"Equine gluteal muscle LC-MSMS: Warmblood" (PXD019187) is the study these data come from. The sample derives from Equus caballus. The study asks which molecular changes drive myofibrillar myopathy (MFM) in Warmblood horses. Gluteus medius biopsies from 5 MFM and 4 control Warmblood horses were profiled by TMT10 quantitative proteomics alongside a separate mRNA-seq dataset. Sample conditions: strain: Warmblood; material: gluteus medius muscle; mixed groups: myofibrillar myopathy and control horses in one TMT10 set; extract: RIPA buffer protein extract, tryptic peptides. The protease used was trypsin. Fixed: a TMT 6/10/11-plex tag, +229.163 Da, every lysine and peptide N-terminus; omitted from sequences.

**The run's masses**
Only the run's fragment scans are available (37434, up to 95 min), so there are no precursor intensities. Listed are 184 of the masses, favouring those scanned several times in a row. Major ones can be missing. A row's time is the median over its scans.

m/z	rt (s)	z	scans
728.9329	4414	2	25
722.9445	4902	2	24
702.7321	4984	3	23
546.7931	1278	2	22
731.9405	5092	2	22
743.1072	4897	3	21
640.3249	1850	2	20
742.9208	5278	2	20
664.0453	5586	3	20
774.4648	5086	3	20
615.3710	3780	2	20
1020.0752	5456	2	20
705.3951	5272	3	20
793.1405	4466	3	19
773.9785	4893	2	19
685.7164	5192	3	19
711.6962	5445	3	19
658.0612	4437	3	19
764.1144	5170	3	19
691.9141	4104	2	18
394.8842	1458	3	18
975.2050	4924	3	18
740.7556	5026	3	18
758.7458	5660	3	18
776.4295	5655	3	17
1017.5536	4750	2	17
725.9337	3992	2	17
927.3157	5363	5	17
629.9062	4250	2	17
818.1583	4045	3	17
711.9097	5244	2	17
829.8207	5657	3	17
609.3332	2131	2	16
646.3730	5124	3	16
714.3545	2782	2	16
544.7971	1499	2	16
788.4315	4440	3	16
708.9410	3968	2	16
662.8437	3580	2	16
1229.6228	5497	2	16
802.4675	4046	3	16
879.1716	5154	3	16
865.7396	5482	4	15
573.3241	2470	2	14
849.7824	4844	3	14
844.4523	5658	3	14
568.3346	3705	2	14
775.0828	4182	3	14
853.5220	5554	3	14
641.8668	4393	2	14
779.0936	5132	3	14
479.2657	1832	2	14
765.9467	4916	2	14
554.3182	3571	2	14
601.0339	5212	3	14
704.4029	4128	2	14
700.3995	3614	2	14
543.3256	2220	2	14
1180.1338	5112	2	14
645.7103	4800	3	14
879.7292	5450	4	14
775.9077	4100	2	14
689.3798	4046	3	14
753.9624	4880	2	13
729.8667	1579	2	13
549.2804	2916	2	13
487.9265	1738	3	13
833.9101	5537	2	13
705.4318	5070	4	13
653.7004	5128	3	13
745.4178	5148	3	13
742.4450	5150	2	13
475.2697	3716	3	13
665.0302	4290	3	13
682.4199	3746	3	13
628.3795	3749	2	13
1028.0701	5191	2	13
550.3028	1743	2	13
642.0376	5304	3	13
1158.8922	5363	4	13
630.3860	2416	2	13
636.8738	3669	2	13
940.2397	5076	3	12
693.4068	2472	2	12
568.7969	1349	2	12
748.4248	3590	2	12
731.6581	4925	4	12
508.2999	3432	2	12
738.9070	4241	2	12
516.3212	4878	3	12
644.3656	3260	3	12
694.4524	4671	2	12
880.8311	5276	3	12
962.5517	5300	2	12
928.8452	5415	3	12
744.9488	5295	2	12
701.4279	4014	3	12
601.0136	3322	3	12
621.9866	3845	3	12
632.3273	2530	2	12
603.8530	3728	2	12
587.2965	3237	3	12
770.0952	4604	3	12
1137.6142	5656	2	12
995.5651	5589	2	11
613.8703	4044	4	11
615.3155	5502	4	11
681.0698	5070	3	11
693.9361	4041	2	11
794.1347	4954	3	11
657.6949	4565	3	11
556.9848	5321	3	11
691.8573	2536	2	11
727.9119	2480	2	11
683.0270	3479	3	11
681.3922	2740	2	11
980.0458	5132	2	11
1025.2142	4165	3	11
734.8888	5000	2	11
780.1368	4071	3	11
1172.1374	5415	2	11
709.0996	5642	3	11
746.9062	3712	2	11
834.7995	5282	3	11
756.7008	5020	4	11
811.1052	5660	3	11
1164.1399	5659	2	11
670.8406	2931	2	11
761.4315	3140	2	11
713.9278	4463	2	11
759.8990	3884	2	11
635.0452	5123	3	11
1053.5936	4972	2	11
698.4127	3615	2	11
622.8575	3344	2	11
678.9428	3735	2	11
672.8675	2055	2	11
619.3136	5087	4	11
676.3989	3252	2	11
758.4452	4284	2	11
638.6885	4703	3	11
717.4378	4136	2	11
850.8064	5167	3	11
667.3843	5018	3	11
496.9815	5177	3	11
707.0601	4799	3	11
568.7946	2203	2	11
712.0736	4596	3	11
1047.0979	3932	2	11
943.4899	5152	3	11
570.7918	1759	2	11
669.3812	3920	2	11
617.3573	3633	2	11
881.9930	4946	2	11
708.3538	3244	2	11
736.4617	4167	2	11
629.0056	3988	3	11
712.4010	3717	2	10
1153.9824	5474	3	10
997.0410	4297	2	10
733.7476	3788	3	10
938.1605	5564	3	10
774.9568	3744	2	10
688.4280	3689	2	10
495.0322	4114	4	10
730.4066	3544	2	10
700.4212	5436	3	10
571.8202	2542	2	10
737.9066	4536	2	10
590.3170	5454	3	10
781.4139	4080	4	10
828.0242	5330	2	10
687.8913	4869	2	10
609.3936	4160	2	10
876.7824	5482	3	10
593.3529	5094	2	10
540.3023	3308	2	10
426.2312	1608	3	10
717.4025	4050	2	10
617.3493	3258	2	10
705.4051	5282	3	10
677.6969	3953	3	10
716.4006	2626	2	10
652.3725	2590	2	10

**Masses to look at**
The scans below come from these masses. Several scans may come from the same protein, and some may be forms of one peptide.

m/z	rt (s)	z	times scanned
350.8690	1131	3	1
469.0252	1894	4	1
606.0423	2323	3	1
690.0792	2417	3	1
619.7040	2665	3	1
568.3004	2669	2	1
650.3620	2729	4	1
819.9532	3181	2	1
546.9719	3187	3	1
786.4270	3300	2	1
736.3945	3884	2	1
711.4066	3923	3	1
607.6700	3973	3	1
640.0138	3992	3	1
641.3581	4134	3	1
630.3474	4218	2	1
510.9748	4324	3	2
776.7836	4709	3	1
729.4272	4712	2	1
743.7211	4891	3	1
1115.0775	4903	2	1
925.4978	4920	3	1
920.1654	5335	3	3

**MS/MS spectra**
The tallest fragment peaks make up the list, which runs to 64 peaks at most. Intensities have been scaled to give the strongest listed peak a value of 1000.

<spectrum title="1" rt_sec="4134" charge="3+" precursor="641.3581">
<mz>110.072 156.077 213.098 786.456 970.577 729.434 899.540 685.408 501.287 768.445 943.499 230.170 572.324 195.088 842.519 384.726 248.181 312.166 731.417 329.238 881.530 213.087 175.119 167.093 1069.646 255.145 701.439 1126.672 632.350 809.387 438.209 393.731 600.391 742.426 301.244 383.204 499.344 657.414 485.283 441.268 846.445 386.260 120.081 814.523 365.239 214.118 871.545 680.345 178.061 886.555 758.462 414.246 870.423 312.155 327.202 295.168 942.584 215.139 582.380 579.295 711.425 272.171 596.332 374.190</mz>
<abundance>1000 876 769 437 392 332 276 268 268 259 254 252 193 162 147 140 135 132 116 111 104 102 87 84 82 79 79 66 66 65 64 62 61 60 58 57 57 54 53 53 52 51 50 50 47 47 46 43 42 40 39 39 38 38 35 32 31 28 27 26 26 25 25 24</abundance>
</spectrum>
Matches:
1. VGLTELHPDVFAAAPR [99%]
Protein: Large ribosomal subunit protein uL4m (MRPL4, F6WYA2)
Fragment ions: 110.072 -> immonium H; 120.081 -> immonium F; 175.119 -> y1; 214.118 -> AAA internal; 230.170 -> whole tag; 255.145 -> y2-NH3; 272.171 -> y2; 301.244 -> a1; 312.155 -> PDV internal; 329.238 -> b1; 386.260 -> b2; 414.246 -> y4; 485.283 -> y5; 499.344 -> b3; 582.380 -> b4-H2O; 596.332 -> b9++; 600.391 -> b4; 632.350 -> y6; 701.439 -> a5; 711.425 -> b5-H2O; 729.434 -> b5; 731.417 -> y7; 814.523 -> a6; 842.519 -> b6; 846.445 -> y8; 943.499 -> y9

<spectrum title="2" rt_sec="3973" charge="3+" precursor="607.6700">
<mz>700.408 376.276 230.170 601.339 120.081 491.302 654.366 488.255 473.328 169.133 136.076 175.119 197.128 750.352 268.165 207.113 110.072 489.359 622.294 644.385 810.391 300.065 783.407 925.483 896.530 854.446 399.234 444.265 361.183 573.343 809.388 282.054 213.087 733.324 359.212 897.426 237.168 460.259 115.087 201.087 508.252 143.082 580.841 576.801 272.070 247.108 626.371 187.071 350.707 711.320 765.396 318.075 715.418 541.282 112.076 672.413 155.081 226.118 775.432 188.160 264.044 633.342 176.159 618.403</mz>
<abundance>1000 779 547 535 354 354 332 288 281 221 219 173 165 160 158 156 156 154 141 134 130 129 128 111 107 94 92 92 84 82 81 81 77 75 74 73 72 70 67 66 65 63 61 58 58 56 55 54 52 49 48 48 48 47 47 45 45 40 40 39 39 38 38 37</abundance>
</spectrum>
Matches:
1. EEIVPVAAEYDK [99%]
Protein: Medium-chain specific acyl-CoA dehydrogenase, mitochondrial (ACADM, A0A3Q2H5D7)
Fragment ions: 115.087 -> AA-CO internal; 136.076 -> immonium Y; 143.082 -> AA internal; 169.133 -> VP-CO internal; 197.128 -> VP internal; 201.087 -> AE internal; 230.170 -> whole tag; 268.165 -> PVA internal; 359.212 -> b1; 376.276 -> y1; 460.259 -> a2; 488.255 -> b2; 491.302 -> y2; 573.343 -> a3; 601.339 -> b3; 654.366 -> y3; 672.413 -> a4; 700.408 -> b4; 765.396 -> y4-H2O; 783.407 -> y4; 854.446 -> y5; 896.530 -> b6; 925.483 -> y6

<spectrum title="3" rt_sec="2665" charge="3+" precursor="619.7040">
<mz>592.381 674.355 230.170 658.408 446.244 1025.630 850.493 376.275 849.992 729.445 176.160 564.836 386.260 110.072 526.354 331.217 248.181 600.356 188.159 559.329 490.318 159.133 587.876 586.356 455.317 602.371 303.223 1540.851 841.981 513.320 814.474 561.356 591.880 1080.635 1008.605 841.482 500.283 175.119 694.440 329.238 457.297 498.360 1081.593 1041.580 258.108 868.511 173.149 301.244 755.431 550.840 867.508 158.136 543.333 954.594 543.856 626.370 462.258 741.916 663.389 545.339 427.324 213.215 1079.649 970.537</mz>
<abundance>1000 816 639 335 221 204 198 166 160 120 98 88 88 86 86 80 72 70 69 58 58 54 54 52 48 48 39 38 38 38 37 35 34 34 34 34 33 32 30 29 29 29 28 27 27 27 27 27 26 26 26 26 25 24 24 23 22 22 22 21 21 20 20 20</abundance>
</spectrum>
Matches:
1. TDLDPKAPANK [99%]
Protein: Medium-chain specific acyl-CoA dehydrogenase, mitochondrial (ACADM, A0A3Q2H5D7)
Fragment ions: 230.170 -> whole tag; 303.223 -> a1; 331.217 -> b1; 376.275 -> y1; 427.324 -> PK-CO internal; 446.244 -> b2; 455.317 -> PK internal; 490.318 -> y2; 526.354 -> PKA internal; 543.856 -> y6++; 559.329 -> b3; 561.356 -> y3; 564.836 -> b6++; 592.381 -> y7++; 600.356 -> b7++; 658.408 -> y4; 674.355 -> b4; 694.440 -> PKAPA internal; 729.445 -> y5; 755.431 -> y10-NH3++

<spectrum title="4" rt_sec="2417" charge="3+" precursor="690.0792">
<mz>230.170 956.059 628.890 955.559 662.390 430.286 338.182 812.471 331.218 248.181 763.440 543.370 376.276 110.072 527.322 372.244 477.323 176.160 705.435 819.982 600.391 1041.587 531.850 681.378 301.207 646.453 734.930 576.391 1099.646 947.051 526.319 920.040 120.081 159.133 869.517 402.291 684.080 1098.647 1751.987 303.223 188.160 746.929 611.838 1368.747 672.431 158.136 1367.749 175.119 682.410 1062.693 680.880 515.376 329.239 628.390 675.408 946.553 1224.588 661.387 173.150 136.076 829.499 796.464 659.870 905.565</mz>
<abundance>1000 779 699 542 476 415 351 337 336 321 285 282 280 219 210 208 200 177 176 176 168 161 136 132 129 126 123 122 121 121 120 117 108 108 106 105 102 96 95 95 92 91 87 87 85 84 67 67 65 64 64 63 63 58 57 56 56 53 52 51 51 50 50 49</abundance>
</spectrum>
Matches:
1. TVIGPDGHKEVTK [99%]
Protein: Fibrinogen alpha chain (FGA, A0A3Q2HTG2)
Fragment ions: 110.072 -> immonium H; 230.170 -> whole tag; 303.223 -> a1; 331.218 -> b1; 376.276 -> y1; 402.291 -> a2; 430.286 -> b2; 477.323 -> y2; 515.376 -> a3; 531.850 -> y5++; 543.370 -> b3; 576.391 -> y3; 600.391 -> b4; 628.890 -> y7++; 682.410 -> b9++; 684.080 -> parent-H2O+++; 705.435 -> y4; 734.930 -> y9++; 746.929 -> b10++; 763.440 -> y10++; 796.464 -> b11++; 812.471 -> b6; 819.982 -> y11++; 1062.693 -> y5

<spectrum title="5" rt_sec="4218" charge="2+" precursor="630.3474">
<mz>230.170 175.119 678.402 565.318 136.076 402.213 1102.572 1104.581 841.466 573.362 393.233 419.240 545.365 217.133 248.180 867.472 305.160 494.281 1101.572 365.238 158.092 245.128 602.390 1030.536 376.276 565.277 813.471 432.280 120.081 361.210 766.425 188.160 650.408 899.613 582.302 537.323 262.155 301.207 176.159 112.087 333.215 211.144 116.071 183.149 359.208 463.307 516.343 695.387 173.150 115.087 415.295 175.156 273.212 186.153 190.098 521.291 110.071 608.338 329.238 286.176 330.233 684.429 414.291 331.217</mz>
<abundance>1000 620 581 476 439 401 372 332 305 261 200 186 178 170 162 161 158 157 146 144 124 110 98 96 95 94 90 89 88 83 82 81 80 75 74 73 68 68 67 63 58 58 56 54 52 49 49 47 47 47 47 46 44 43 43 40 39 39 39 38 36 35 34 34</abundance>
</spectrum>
Matches:
1. YTALYPFR [99%]
Protein: Large ribosomal subunit protein uL4m (MRPL4, F6WYA2)
Fragment ions: 112.087 -> immonium R-NH3; 120.081 -> immonium F; 136.076 -> immonium Y; 158.092 -> y1-NH3; 175.119 -> y1; 217.133 -> PF-CO internal; 230.170 -> whole tag; 245.128 -> PF internal; 286.176 -> TAL internal; 305.160 -> y2-NH3; 365.238 -> a1; 393.233 -> b1; 402.213 -> y3-NH3; 419.240 -> y3; 494.281 -> b2; 537.323 -> a3; 565.277 -> y4-NH3; 565.318 -> b3; 582.302 -> y4; 650.408 -> a4; 678.402 -> b4; 695.387 -> y5; 766.425 -> y6; 813.471 -> a5; 841.466 -> b5; 867.472 -> y7

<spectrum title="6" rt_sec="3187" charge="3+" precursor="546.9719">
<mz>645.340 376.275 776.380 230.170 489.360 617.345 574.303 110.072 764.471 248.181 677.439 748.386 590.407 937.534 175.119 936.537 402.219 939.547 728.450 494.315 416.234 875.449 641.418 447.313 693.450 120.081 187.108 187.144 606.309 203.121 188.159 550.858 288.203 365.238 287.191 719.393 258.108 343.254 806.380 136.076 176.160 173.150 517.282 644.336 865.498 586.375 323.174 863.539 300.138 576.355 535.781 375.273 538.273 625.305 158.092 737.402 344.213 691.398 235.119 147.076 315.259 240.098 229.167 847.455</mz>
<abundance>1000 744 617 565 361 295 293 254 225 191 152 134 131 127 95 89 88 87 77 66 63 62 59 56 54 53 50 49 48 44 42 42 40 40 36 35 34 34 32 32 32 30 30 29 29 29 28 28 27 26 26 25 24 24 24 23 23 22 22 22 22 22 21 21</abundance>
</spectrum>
Matches:
1. GETGAMVSSTLK [99%]
Protein: Ryanodine receptor 1 (RYR1, A0A3Q2ID92)
Fragment ions: 187.108 -> VS internal; 230.170 -> whole tag; 287.191 -> b1; 376.275 -> y1; 416.234 -> b2; 489.360 -> y2; 517.282 -> b3; 574.303 -> b4; 590.407 -> y3; 617.345 -> a5; 645.340 -> b5; 677.439 -> y4; 748.386 -> a6; 764.471 -> y5; 776.380 -> b6; 847.455 -> a7; 863.539 -> y6; 875.449 -> b7

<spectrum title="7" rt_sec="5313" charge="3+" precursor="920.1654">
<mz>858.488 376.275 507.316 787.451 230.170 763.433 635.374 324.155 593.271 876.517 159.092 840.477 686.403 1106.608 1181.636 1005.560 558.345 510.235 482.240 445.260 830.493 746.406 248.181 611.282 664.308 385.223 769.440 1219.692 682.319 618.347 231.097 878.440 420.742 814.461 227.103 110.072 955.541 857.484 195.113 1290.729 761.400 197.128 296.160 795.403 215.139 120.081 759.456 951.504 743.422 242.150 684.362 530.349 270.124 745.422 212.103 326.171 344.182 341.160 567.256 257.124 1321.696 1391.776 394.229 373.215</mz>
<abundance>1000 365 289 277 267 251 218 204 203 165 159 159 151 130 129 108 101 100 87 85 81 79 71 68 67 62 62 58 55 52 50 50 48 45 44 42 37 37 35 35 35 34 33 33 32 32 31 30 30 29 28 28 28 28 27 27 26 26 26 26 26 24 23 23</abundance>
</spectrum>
Matches:
1. SQLQTAPPEWTALTEIQQMK [99%]
Protein: Fibrinogen alpha chain (FGA, A0A3Q2HTG2)
Fragment ions: 159.092 -> immonium W; 195.113 -> PP internal; 197.128 -> LT-H2O internal; 215.139 -> LT internal; 227.103 -> PE internal; 230.170 -> whole tag; 231.097 -> TE internal; 242.150 -> QL internal; 257.124 -> QQ internal; 324.155 -> PPE internal; 326.171 -> LTE-H2O internal; 344.182 -> LTE internal; 376.275 -> y1; 445.260 -> b2; 507.316 -> y2; 510.235 -> PPEW internal; 530.349 -> a3; 558.345 -> b3; 611.282 -> PPEWT internal; 618.347 -> y3-NH3; 635.374 -> y3; 682.319 -> PPEWTA internal; 686.403 -> b4; 745.422 -> y4-H2O; 746.406 -> y4-NH3; 759.456 -> a5; 763.433 -> y4; 769.440 -> b5-H2O; 787.451 -> b5; 830.493 -> a6; 840.477 -> b6-H2O; 858.488 -> b6; 876.517 -> y5; 955.541 -> b7; 1005.560 -> y6; 1106.608 -> y7; 1181.636 -> b9; 1219.692 -> y8; 1290.729 -> y9; 1391.776 -> y10

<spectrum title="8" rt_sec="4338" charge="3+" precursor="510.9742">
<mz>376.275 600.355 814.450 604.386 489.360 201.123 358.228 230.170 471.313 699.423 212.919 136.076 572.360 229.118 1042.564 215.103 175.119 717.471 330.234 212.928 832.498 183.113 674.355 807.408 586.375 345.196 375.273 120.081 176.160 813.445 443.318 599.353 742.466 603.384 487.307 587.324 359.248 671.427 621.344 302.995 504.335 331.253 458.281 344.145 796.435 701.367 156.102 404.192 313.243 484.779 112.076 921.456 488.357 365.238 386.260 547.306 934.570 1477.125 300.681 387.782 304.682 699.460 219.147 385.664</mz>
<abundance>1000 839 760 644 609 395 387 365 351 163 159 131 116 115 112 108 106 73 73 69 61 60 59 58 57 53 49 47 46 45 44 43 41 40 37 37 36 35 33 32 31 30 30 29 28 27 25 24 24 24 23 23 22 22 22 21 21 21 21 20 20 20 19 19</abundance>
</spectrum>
Matches:
1. QLEVDIDIK [99%]
Protein: Fibrinogen alpha chain (FGA, A0A3Q2HTG2)
Fragment ions: 201.123 -> EV-CO internal; 215.103 -> VD internal; 229.118 -> EV internal; 230.170 -> whole tag; 330.234 -> a1; 344.145 -> EVD internal; 358.228 -> b1; 376.275 -> y1; 443.318 -> a2; 471.313 -> b2; 489.360 -> y2; 572.360 -> a3; 586.375 -> y3-H2O; 600.355 -> b3; 604.386 -> y3; 671.427 -> a4; 699.423 -> b4; 699.460 -> y4-H2O; 717.471 -> y4; 796.435 -> b5-H2O; 814.450 -> b5; 832.498 -> y5; 1042.564 -> b7

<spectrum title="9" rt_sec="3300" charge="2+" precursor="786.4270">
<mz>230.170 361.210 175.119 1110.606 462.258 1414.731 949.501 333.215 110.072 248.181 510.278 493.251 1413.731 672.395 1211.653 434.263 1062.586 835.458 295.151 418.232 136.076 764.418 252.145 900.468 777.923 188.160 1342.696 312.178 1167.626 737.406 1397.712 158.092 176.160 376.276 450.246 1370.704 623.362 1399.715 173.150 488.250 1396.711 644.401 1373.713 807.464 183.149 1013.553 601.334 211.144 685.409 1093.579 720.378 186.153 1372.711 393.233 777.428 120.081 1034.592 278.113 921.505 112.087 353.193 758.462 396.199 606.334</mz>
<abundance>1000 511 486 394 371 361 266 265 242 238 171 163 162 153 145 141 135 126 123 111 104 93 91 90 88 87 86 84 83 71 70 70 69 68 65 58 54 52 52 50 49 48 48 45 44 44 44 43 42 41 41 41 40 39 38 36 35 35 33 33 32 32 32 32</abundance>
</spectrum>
Matches:
1. MTPLYNLPTHR [99%]
Protein: Ryanodine receptor 1 (RYR1, A0A3Q2ID92)
Fragment ions: 110.072 -> immonium H; 112.087 -> immonium R-NH3; 136.076 -> immonium Y; 158.092 -> y1-NH3; 175.119 -> y1; 183.149 -> PL-CO internal; 211.144 -> PL internal; 230.170 -> whole tag; 278.113 -> YN internal; 295.151 -> y2-NH3; 312.178 -> y2; 333.215 -> a1; 361.210 -> b1; 396.199 -> y3-NH3; 434.263 -> a2; 462.258 -> b2; 488.250 -> PLYN internal; 493.251 -> y4-NH3; 510.278 -> y4; 601.334 -> PLYNL internal; 606.334 -> y10++; 623.362 -> y5; 644.401 -> a4; 672.395 -> b4; 720.378 -> y6-NH3; 737.406 -> y6; 777.428 -> parent-H2O++; 777.923 -> parent-NH3++; 807.464 -> a5; 835.458 -> b5; 900.468 -> y7; 921.505 -> a6; 949.501 -> b6; 1013.553 -> y8; 1034.592 -> a7; 1062.586 -> b7; 1093.579 -> y9-NH3; 1110.606 -> y9; 1211.653 -> y10

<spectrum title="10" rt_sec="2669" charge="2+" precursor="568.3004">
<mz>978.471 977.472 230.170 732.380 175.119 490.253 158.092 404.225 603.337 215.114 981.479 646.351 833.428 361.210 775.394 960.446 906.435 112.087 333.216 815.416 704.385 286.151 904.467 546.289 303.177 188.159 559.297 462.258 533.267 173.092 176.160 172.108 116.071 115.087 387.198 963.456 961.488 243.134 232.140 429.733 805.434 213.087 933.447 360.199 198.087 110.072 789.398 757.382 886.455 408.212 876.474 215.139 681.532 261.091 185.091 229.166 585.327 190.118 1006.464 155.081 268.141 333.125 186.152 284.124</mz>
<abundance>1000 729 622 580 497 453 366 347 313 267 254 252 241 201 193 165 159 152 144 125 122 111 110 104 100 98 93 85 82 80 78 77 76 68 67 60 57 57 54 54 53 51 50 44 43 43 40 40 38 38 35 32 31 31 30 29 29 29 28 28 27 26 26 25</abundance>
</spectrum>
Matches:
1. MELETAGR [99%]
Protein: Fibrinogen alpha chain (FGA, A0A3Q2HTG2)
Fragment ions: 112.087 -> immonium R-NH3; 155.081 -> TA-H2O internal; 158.092 -> y1-NH3; 173.092 -> TA internal; 175.119 -> y1; 215.114 -> y2-NH3; 215.139 -> EL-CO internal; 230.170 -> whole tag; 232.140 -> y2; 243.134 -> EL internal; 286.151 -> y3-NH3; 303.177 -> y3; 333.216 -> a1; 361.210 -> b1; 387.198 -> y4-NH3; 404.225 -> y4; 462.258 -> a2; 490.253 -> b2; 533.267 -> y5; 559.297 -> parent-H2O++; 585.327 -> b3-H2O; 603.337 -> b3; 646.351 -> y6; 704.385 -> a4; 732.380 -> b4; 757.382 -> y7-H2O; 775.394 -> y7; 805.434 -> a5; 815.416 -> b5-H2O; 833.428 -> b5; 876.474 -> a6; 886.455 -> b6-H2O; 904.467 -> b6; 961.488 -> b7

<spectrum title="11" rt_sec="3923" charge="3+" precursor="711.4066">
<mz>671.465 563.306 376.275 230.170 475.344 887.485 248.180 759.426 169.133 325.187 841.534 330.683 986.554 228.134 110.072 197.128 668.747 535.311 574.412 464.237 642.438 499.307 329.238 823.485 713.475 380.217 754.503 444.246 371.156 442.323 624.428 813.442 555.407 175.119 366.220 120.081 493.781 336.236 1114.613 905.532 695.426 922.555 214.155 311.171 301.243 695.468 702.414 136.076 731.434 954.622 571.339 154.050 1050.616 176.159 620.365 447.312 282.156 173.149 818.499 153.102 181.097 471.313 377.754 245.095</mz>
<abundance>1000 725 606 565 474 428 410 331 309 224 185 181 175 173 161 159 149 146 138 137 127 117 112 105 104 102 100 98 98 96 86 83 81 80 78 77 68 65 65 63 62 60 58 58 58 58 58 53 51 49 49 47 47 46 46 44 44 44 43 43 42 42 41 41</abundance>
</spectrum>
Matches:
1. SM[Oxidation]VPVQVQLSM[Oxidation]PVVK [99%]
Protein: Regulator of chromosome condensation (RCC1, A0A9L0RMM9)
Fragment ions: 169.133 -> VP-CO internal; 197.128 -> VP internal; 228.134 -> VQ internal; 230.170 -> whole tag; 245.095 -> M[Oxidation]P internal; 325.187 -> PVQ internal; 336.236 -> y4++; 376.275 -> y1; 464.237 -> b2; 475.344 -> y2; 499.307 -> b3-CH4SO; 535.311 -> a3; 563.306 -> b3; 574.412 -> y3; 671.465 -> y4; 695.426 -> b5-CH4SO; 731.434 -> a5; 754.503 -> y5-CH4SO; 759.426 -> b5; 818.499 -> y5; 823.485 -> b6-CH4SO; 841.534 -> y6-CH4SO; 887.485 -> b6; 905.532 -> y6; 922.555 -> b7-CH4SO; 954.622 -> y7-CH4SO; 986.554 -> b7; 1050.616 -> b8-CH4SO; 1114.613 -> b8

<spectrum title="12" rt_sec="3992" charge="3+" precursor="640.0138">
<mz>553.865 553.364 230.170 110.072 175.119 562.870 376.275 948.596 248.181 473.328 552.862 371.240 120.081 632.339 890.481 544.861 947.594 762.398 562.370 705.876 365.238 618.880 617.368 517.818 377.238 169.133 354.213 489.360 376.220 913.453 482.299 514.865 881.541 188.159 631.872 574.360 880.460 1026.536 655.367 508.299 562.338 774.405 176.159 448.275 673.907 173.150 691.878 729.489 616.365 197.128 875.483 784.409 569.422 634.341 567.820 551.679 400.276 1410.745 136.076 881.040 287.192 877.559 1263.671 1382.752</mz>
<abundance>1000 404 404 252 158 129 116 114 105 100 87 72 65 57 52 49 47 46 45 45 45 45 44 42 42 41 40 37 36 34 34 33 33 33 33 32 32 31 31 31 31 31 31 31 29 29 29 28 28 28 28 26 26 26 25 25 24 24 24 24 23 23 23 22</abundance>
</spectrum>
Matches:
1. TYREILEEFHPVR [99%]
Protein: NADH:ubiquinone oxidoreductase subunit C2 (NDUFC2, A0A5F5PYN9)
Fragment ions: 110.072 -> immonium H; 120.081 -> immonium F; 136.076 -> immonium Y; 175.119 -> y1; 230.170 -> whole tag; 354.213 -> y3-NH3; 371.240 -> y3; 508.299 -> y4; 567.820 -> b7++; 632.339 -> b8++; 634.341 -> parent-NH3+++; 655.367 -> y5; 705.876 -> b9++; 762.398 -> b4-NH3; 774.405 -> b10++; 784.409 -> y6; 875.483 -> b5-NH3; 913.453 -> y7; 1026.536 -> y8; 1263.671 -> b8; 1382.752 -> a9; 1410.745 -> b9

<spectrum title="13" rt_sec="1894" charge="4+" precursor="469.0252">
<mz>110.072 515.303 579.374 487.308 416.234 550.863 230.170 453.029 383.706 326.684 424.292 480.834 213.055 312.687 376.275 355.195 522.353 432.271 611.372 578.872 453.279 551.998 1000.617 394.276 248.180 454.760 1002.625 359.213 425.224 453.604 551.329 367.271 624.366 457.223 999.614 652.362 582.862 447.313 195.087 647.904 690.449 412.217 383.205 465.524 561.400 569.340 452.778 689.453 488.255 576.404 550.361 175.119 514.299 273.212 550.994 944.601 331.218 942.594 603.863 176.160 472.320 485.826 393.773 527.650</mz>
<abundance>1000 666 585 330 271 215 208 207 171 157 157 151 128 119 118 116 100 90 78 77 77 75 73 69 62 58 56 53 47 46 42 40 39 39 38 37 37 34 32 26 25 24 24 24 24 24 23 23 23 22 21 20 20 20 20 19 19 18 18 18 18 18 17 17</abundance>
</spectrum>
Matches:
1. EGVHGGM[Oxidation]INKK [99%]
Protein: Profilin (PFN1, F6UJ33)
Fragment ions: 110.072 -> immonium H; 195.087 -> HG internal; 230.170 -> whole tag; 326.684 -> b4++; 331.218 -> a1; 355.195 -> b5++; 359.213 -> b1; 367.271 -> y2++; 376.275 -> y1; 383.706 -> b6++; 416.234 -> b2; 424.292 -> y3++; 453.029 -> parent-CH4SO++++; 453.279 -> parent-CH4SO++++ M+1; 453.604 -> y8+++; 457.223 -> b7++; 472.320 -> y4-NH3++; 480.834 -> y4++; 487.308 -> a3; 515.303 -> b3; 550.863 -> y6-CH4SO++; 579.374 -> y7-CH4SO++; 582.862 -> y6++; 611.372 -> y7++; 624.366 -> a4; 652.362 -> b4

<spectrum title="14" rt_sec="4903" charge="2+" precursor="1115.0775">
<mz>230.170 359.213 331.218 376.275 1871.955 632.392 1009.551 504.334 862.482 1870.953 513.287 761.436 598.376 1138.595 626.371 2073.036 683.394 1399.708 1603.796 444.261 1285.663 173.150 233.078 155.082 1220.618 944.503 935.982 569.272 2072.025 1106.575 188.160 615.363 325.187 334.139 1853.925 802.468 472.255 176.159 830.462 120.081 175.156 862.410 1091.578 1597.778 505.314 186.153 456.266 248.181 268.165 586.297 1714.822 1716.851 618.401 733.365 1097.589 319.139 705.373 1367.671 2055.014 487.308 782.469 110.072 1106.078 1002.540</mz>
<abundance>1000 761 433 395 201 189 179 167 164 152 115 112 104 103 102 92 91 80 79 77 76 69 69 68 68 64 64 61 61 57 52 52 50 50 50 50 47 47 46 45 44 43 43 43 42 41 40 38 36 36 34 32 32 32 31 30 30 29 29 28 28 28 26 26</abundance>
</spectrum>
Matches:
1. EPGLGFNFEFTEQQK [99%]
Protein: Medium-chain specific acyl-CoA dehydrogenase, mitochondrial (ACADM, A0A3Q2H5D7)
Fragment ions: 120.081 -> immonium F; 155.082 -> PG internal; 230.170 -> whole tag; 268.165 -> PGL internal; 319.139 -> GFN internal; 325.187 -> PGLG internal; 331.218 -> a1; 359.213 -> b1; 376.275 -> y1; 456.266 -> b2; 472.255 -> PGLGF internal; 487.308 -> y2-NH3; 504.334 -> y2; 513.287 -> b3; 586.297 -> PGLGFN internal; 598.376 -> a4; 615.363 -> y3-NH3; 626.371 -> b4; 632.392 -> y3; 683.394 -> b5; 761.436 -> y4; 802.468 -> a6; 830.462 -> b6; 862.482 -> y5; 935.982 -> y14++; 944.503 -> b7; 1009.551 -> y6; 1091.578 -> b8; 1106.078 -> parent-H2O++; 1106.575 -> parent-NH3++; 1138.595 -> y7; 1220.618 -> b9; 1285.663 -> y8; 1399.708 -> y9; 1597.778 -> b12; 1603.796 -> y11; 1870.953 -> y14; 1871.955 -> y14 M+1

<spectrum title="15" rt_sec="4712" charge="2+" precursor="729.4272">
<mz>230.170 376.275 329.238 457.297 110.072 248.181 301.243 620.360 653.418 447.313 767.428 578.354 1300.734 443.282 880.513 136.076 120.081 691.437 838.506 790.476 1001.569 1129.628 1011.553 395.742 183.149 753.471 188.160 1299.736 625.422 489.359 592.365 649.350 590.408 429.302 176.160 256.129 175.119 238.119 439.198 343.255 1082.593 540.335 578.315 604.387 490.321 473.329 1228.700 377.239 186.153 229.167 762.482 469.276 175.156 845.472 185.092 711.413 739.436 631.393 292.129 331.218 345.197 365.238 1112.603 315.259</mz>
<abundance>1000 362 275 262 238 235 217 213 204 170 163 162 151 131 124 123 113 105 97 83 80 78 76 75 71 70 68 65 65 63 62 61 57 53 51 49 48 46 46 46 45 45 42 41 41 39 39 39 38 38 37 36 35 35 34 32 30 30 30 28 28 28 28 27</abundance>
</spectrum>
Matches:
1. VQYFLMAK [99%]
Protein: F-box only protein 30 (FBXO30, A0A9L0TE29)
Fragment ions: 120.081 -> immonium F; 136.076 -> immonium Y; 230.170 -> whole tag; 292.129 -> QY internal; 301.243 -> a1; 329.238 -> b1; 376.275 -> y1; 429.302 -> a2; 439.198 -> QYF internal; 447.313 -> y2; 457.297 -> b2; 578.354 -> y3; 592.365 -> a3; 620.360 -> b3; 691.437 -> y4; 739.436 -> a4; 767.428 -> b4; 838.506 -> y5; 880.513 -> b5; 1001.569 -> y6; 1011.553 -> b6; 1082.593 -> b7; 1112.603 -> y7-NH3; 1129.628 -> y7

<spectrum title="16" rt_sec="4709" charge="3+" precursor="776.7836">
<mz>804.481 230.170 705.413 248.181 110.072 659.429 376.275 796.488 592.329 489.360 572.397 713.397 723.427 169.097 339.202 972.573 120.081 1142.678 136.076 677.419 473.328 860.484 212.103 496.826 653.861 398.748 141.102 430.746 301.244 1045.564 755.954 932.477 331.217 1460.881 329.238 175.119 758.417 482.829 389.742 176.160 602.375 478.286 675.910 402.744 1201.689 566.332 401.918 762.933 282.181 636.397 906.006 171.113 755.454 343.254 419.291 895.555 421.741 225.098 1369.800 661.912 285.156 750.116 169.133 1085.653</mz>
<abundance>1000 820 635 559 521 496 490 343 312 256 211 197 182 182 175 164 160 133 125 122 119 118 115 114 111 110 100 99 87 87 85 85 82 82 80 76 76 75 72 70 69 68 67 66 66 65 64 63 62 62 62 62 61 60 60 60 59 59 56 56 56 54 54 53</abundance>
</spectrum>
Matches:
1. TFNLVPAIGLNVHSM[Oxidation]LK [99%]
Protein: Large ribosomal subunit protein uL4m (MRPL4, F6WYA2)
Fragment ions: 110.072 -> immonium H; 120.081 -> immonium F; 141.102 -> PA-CO internal; 169.097 -> PA internal; 171.113 -> IG internal; 225.098 -> HS internal; 230.170 -> whole tag; 282.181 -> PAI internal; 285.156 -> GLN internal; 331.217 -> b1; 339.202 -> PAIG internal; 376.275 -> y1; 398.748 -> y5-CH4SO++; 421.741 -> y5-H2O++; 430.746 -> y5++; 478.286 -> b2; 489.360 -> y2; 566.332 -> PAIGLN internal; 572.397 -> y3-CH4SO; 592.329 -> b3; 636.397 -> y3; 659.429 -> y4-CH4SO; 677.419 -> a4; 705.413 -> b4; 723.427 -> y4; 755.454 -> parent-CH4SO+++; 796.488 -> y5-CH4SO; 804.481 -> b5; 860.484 -> y5; 895.555 -> y6-CH4SO; 972.573 -> b7; 1085.653 -> b8; 1142.678 -> b9; 1369.800 -> b11; 1460.881 -> y12-CH4SO

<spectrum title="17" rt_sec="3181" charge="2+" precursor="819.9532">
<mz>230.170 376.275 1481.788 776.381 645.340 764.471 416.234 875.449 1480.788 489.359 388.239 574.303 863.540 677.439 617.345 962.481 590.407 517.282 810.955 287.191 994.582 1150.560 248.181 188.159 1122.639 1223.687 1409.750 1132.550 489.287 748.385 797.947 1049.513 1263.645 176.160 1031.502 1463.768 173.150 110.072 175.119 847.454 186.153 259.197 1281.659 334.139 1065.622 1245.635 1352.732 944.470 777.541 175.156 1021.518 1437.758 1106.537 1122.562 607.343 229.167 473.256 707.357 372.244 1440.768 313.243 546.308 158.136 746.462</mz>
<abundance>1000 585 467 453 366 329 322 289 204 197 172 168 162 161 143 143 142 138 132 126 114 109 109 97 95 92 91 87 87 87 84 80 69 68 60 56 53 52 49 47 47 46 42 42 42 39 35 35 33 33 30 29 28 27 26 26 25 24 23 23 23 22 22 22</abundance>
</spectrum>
Same neutral mass as scan 6, at another charge and at about the same time. Shared peaks include that scan's b6, b7, y1, y2, y3, y4, y5 and y6.
Matches:
1. GETGAMVSSTLK [99%]
Protein: Ryanodine receptor 1 (RYR1, A0A3Q2ID92)
Fragment ions: 230.170 -> whole tag; 259.197 -> a1; 287.191 -> b1; 376.275 -> y1; 388.239 -> a2; 416.234 -> b2; 489.287 -> a3; 489.359 -> y2; 517.282 -> b3; 546.308 -> a4; 574.303 -> b4; 590.407 -> y3; 617.345 -> a5; 645.340 -> b5; 677.439 -> y4; 746.462 -> y5-H2O; 748.385 -> a6; 764.471 -> y5; 776.381 -> b6; 810.955 -> parent-H2O++; 847.454 -> a7; 863.540 -> y6; 875.449 -> b7; 944.470 -> b8-H2O; 962.481 -> b8; 994.582 -> y7; 1021.518 -> a9; 1031.502 -> b9-H2O; 1049.513 -> b9; 1065.622 -> y8; 1122.562 -> a10; 1122.639 -> y9; 1132.550 -> b10-H2O; 1150.560 -> b10; 1223.687 -> y10; 1245.635 -> b11-H2O; 1263.645 -> b11; 1352.732 -> y11

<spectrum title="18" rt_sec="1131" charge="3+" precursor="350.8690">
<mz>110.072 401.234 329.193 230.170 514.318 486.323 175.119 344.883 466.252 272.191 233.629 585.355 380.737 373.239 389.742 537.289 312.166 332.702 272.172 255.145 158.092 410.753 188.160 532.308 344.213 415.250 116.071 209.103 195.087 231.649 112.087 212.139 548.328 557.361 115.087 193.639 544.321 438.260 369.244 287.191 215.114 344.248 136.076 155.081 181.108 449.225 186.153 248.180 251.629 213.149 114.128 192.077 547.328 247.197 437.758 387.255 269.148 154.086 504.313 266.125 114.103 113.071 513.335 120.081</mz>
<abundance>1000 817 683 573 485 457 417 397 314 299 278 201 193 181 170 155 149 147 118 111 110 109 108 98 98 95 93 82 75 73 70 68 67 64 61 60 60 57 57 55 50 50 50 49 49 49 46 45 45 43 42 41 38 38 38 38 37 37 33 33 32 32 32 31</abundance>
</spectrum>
Matches:
1. GGGIAHGPR [99%]
Protein: Large ribosomal subunit protein uL4m (MRPL4, F6WYA2)
Fragment ions: 110.072 -> immonium H; 112.087 -> immonium R-NH3; 155.081 -> GP internal; 158.092 -> y1-NH3; 175.119 -> y1; 181.108 -> AH-CO internal; 195.087 -> HG internal; 209.103 -> AH internal; 230.170 -> whole tag; 233.629 -> y4++; 255.145 -> y2-NH3; 266.125 -> AHG internal; 269.148 -> y5++; 272.172 -> y2; 287.191 -> b1; 312.166 -> y3-NH3; 329.193 -> y3; 344.213 -> b2; 373.239 -> a3; 401.234 -> b3; 449.225 -> y4-NH3; 466.252 -> y4; 486.323 -> a4; 514.318 -> b4; 537.289 -> y5; 557.361 -> a5; 585.355 -> b5

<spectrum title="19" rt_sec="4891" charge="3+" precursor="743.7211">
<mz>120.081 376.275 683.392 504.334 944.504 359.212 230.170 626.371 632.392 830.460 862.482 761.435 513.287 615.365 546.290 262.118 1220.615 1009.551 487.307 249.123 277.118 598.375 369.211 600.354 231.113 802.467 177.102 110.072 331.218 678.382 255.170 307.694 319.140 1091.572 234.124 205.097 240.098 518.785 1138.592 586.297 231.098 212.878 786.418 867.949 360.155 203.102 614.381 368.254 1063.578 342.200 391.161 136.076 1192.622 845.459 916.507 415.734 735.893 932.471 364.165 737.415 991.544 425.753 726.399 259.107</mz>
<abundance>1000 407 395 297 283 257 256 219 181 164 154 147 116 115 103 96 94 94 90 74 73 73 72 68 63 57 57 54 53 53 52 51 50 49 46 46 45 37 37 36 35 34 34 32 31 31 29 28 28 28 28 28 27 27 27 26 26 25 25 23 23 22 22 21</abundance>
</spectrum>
Same neutral mass as scan 14, in a different charge state and at about the same time. The peaks in common include that scan's b9, y1, y2, y3, y4, y5, y6 and y7.
Matches:
1. EPGLGFNFEFTEQQK [99%]
Protein: Medium-chain specific acyl-CoA dehydrogenase, mitochondrial (ACADM, A0A3Q2H5D7)
Fragment ions: 120.081 -> immonium F; 177.102 -> GF-CO internal; 203.102 -> TE-CO internal; 205.097 -> GF internal; 230.170 -> whole tag; 231.098 -> TE internal; 231.113 -> FT-H2O internal; 234.124 -> FN-CO internal; 249.123 -> FT internal; 259.107 -> FE-H2O internal; 262.118 -> FN internal; 277.118 -> FE internal; 319.140 -> GFN internal; 331.218 -> a1; 359.212 -> b1; 376.275 -> y1; 391.161 -> NFE internal; 487.307 -> y2-NH3; 504.334 -> y2; 513.287 -> b3; 586.297 -> PGLGFN internal; 598.375 -> a4; 614.381 -> y3-H2O; 615.365 -> y3-NH3; 626.371 -> b4; 632.392 -> y3; 683.392 -> b5; 761.435 -> y4; 802.467 -> a6; 830.460 -> b6; 845.459 -> y5-NH3; 862.482 -> y5; 916.507 -> a7; 944.504 -> b7; 991.544 -> y6-H2O; 1009.551 -> y6; 1063.578 -> a8; 1091.572 -> b8; 1138.592 -> y7; 1192.622 -> a9; 1220.615 -> b9

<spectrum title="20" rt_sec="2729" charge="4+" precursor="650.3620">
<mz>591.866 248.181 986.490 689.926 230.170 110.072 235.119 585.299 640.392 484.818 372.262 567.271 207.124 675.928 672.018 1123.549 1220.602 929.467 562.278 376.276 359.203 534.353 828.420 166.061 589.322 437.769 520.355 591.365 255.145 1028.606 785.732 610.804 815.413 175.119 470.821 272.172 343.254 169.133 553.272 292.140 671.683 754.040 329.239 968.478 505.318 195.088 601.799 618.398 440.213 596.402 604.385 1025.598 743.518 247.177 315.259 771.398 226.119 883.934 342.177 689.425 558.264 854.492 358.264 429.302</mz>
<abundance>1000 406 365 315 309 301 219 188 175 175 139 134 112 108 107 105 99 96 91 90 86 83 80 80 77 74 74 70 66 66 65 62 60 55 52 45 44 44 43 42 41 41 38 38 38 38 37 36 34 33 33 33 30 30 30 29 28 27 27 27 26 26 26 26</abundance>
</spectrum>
Matches:
1. VGKPQVDPVPHGTGSVPESPR [99%]
Protein: Fibrinogen alpha chain (FGA, A0A3Q2HTG2)
Fragment ions: 110.072 -> immonium H; 175.119 -> y1; 195.088 -> HG internal; 207.124 -> PH-CO internal; 226.119 -> PQ internal; 230.170 -> whole tag; 235.119 -> PH internal; 255.145 -> y2-NH3; 272.172 -> y2; 292.140 -> PHG internal; 329.239 -> b1; 342.177 -> y3-NH3; 358.264 -> a2; 359.203 -> y3; 372.262 -> b3++; 440.213 -> PQVD internal; 484.818 -> b5++; 534.353 -> b6++; 553.272 -> y11-H2O++; 562.278 -> y11++; 585.299 -> y5; 591.866 -> b7++; 601.799 -> y12-H2O++; 610.804 -> y12++; 640.392 -> b8++; 689.926 -> b9++; 743.518 -> b3; 771.398 -> y7; 828.420 -> y8; 929.467 -> y9; 968.478 -> y10-H2O; 986.490 -> y10; 1123.549 -> y11; 1220.602 -> y12

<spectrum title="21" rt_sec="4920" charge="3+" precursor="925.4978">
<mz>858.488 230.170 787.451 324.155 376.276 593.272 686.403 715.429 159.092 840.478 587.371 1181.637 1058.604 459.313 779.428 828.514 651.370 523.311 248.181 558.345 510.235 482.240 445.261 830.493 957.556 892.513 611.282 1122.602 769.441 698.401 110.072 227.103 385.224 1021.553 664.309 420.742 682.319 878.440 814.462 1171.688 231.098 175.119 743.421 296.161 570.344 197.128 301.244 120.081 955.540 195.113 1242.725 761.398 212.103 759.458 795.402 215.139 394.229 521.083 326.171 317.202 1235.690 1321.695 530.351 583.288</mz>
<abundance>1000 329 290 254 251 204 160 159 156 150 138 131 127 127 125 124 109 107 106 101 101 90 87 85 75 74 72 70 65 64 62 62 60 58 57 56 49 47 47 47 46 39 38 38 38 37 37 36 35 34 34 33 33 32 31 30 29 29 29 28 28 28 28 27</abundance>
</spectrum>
Relative to scan 7, this peptide measures about 16.00 Da heavier. Recurring here: that scan's b2, b3, b4, b5, b6, b7, b9 and y1. Moved by the same mass: scan 7's y2 to 523.311, y3 to 651.370, y4 to 779.428, y5 to 892.513, y6 to 1021.553.
Matches:
1. SQLQTAPPEWTALTEIQQM[Oxidation]K [99%]
Protein: Fibrinogen alpha chain (FGA, A0A3Q2HTG2)
Fragment ions: 159.092 -> immonium W; 195.113 -> PP internal; 197.128 -> LT-H2O internal; 215.139 -> LT internal; 227.103 -> PE internal; 230.170 -> whole tag; 231.098 -> TE internal; 317.202 -> b1; 324.155 -> PPE internal; 376.276 -> y1; 445.261 -> b2; 459.313 -> y2-CH4SO; 510.235 -> PPEW internal; 523.311 -> y2; 530.351 -> a3; 558.345 -> b3; 587.371 -> y3-CH4SO; 611.282 -> PPEWT internal; 651.370 -> y3; 682.319 -> PPEWTA internal; 686.403 -> b4; 715.429 -> y4-CH4SO; 759.458 -> a5; 769.441 -> b5-H2O; 779.428 -> y4; 787.451 -> b5; 828.514 -> y5-CH4SO; 830.493 -> a6; 840.478 -> b6-H2O; 858.488 -> b6; 892.513 -> y5; 955.540 -> b7; 957.556 -> y6-CH4SO; 1021.553 -> y6; 1058.604 -> y7-CH4SO; 1122.602 -> y7; 1171.688 -> y8-CH4SO; 1181.637 -> b9; 1235.690 -> y8; 1242.725 -> y9-CH4SO

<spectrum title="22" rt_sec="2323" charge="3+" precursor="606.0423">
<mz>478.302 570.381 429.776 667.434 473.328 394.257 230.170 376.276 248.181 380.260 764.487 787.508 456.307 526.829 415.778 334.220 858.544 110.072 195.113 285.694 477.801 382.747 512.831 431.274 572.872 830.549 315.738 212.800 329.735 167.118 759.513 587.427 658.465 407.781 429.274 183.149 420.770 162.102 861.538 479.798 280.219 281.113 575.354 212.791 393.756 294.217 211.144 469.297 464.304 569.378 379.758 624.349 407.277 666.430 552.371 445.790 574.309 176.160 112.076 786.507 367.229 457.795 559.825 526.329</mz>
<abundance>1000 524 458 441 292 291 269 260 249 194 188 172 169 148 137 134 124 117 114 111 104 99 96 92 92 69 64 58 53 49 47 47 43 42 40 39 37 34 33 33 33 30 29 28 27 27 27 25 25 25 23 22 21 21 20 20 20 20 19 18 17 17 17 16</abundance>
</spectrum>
Matches:
1. KAEAPPPPPPK [99%]
Protein: Ryanodine receptor 1 (RYR1, A0A3Q2ID92)
Fragment ions: 167.118 -> PP-CO internal; 195.113 -> PP internal; 230.170 -> whole tag; 285.694 -> y3++; 294.217 -> b1++; 329.735 -> b2++; 334.220 -> y4++; 376.276 -> y1; 382.747 -> y5++; 394.257 -> b3++; 420.770 -> b4-H2O++; 429.776 -> b4++; 431.274 -> y6++; 469.297 -> b5-H2O++; 473.328 -> y2; 478.302 -> b5++; 479.798 -> y7++; 526.829 -> b6++; 552.371 -> y3-H2O; 570.381 -> y3; 575.354 -> b7++; 587.427 -> b1; 658.465 -> b2; 667.434 -> y4; 759.513 -> a3; 764.487 -> y5; 787.508 -> b3; 830.549 -> a4; 858.544 -> b4; 861.538 -> y6

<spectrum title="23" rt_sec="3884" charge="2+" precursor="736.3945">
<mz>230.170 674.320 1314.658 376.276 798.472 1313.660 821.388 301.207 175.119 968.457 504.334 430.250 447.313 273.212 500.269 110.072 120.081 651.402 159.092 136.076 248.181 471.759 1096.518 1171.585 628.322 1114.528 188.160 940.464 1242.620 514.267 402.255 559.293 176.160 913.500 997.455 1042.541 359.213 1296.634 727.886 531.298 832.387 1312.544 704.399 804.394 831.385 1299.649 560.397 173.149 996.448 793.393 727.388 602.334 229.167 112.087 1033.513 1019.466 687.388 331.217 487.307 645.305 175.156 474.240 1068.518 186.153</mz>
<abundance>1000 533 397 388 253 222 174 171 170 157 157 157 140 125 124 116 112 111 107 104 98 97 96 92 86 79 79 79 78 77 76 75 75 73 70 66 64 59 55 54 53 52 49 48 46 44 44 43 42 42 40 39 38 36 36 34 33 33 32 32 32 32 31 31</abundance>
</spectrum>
Matches:
1. AEEDFFQK [99%]
Protein: F-box only protein 30 (FBXO30, A0A9L0TE29)
Fragment ions: 120.081 -> immonium F; 230.170 -> whole tag; 273.212 -> a1; 301.207 -> b1; 376.276 -> y1; 402.255 -> a2; 430.250 -> b2; 487.307 -> y2-NH3; 504.334 -> y2; 531.298 -> a3; 559.293 -> b3; 651.402 -> y3; 674.320 -> b4; 727.388 -> parent-H2O++; 727.886 -> parent-NH3++; 793.393 -> a5; 798.472 -> y4; 821.388 -> b5; 913.500 -> y5; 940.464 -> a6; 968.457 -> b6; 1042.541 -> y6; 1068.518 -> a7; 1096.518 -> b7; 1171.585 -> y7

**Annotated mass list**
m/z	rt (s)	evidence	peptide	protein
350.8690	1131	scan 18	GGGIAHGPR	MRPL4
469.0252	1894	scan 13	EGVHGGM[Oxidation]INKK	PFN1
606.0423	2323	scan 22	KAEAPPPPPPK	RYR1
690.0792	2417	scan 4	TVIGPDGHKEVTK	FGA
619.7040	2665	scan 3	TDLDPKAPANK	ACADM
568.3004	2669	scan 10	MELETAGR	FGA
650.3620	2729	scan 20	VGKPQVDPVPHGTGSVPESPR	FGA
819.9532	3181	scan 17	GETGAMVSSTLK	RYR1
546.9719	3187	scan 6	GETGAMVSSTLK	RYR1
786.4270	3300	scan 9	MTPLYNLPTHR	RYR1
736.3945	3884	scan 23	AEEDFFQK	FBXO30
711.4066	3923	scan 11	SM[Oxidation]VPVQVQLSM[Oxidation]PVVK	RCC1
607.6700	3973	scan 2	EEIVPVAAEYDK	ACADM
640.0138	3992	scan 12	TYREILEEFHPVR	NDUFC2
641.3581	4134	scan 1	VGLTELHPDVFAAAPR	MRPL4
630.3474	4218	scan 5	YTALYPFR	MRPL4
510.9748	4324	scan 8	QLEVDIDIK	FGA
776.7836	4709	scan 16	TFNLVPAIGLNVHSM[Oxidation]LK	MRPL4
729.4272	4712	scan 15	VQYFLMAK	FBXO30
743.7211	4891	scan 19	EPGLGFNFEFTEQQK	ACADM
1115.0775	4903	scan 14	EPGLGFNFEFTEQQK	ACADM
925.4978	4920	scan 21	SQLQTAPPEWTALTEIQQM[Oxidation]K	FGA
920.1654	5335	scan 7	SQLQTAPPEWTALTEIQQMK	FGA

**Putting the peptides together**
- Scans 1, 5, 16 and 18: 4 peptides of Large ribosomal subunit protein uL4m (MRPL4, F6WYA2). These scans cover residues 83-98, 154-162, 297-313 and 338-345 of its 352 residues.
- Scans 2, 3, 14 and 19: 3 peptides of Medium-chain specific acyl-CoA dehydrogenase, mitochondrial (ACADM, A0A3Q2H5D7). These scans cover residues 37-51, 63-74 and 212-222 of its 426 residues.
- Scans 4, 7, 8, 10, 20 and 21: 5 peptides of Fibrinogen alpha chain (FGA, A0A3Q2HTG2). These scans cover residues 165-173, 236-284 and 574-586 of its 733 residues.
- Scans 6, 9, 17 and 22: 3 peptides of Ryanodine receptor 1 (RYR1, A0A3Q2ID92). These scans cover residues 3639-3649, 3789-3800 and 4520-4530 of its 5038 residues.
- Scans 15 and 23: 2 peptides of F-box only protein 30 (FBXO30, A0A9L0TE29). These scans cover residues 937-944 and 958-965 of its 976 residues.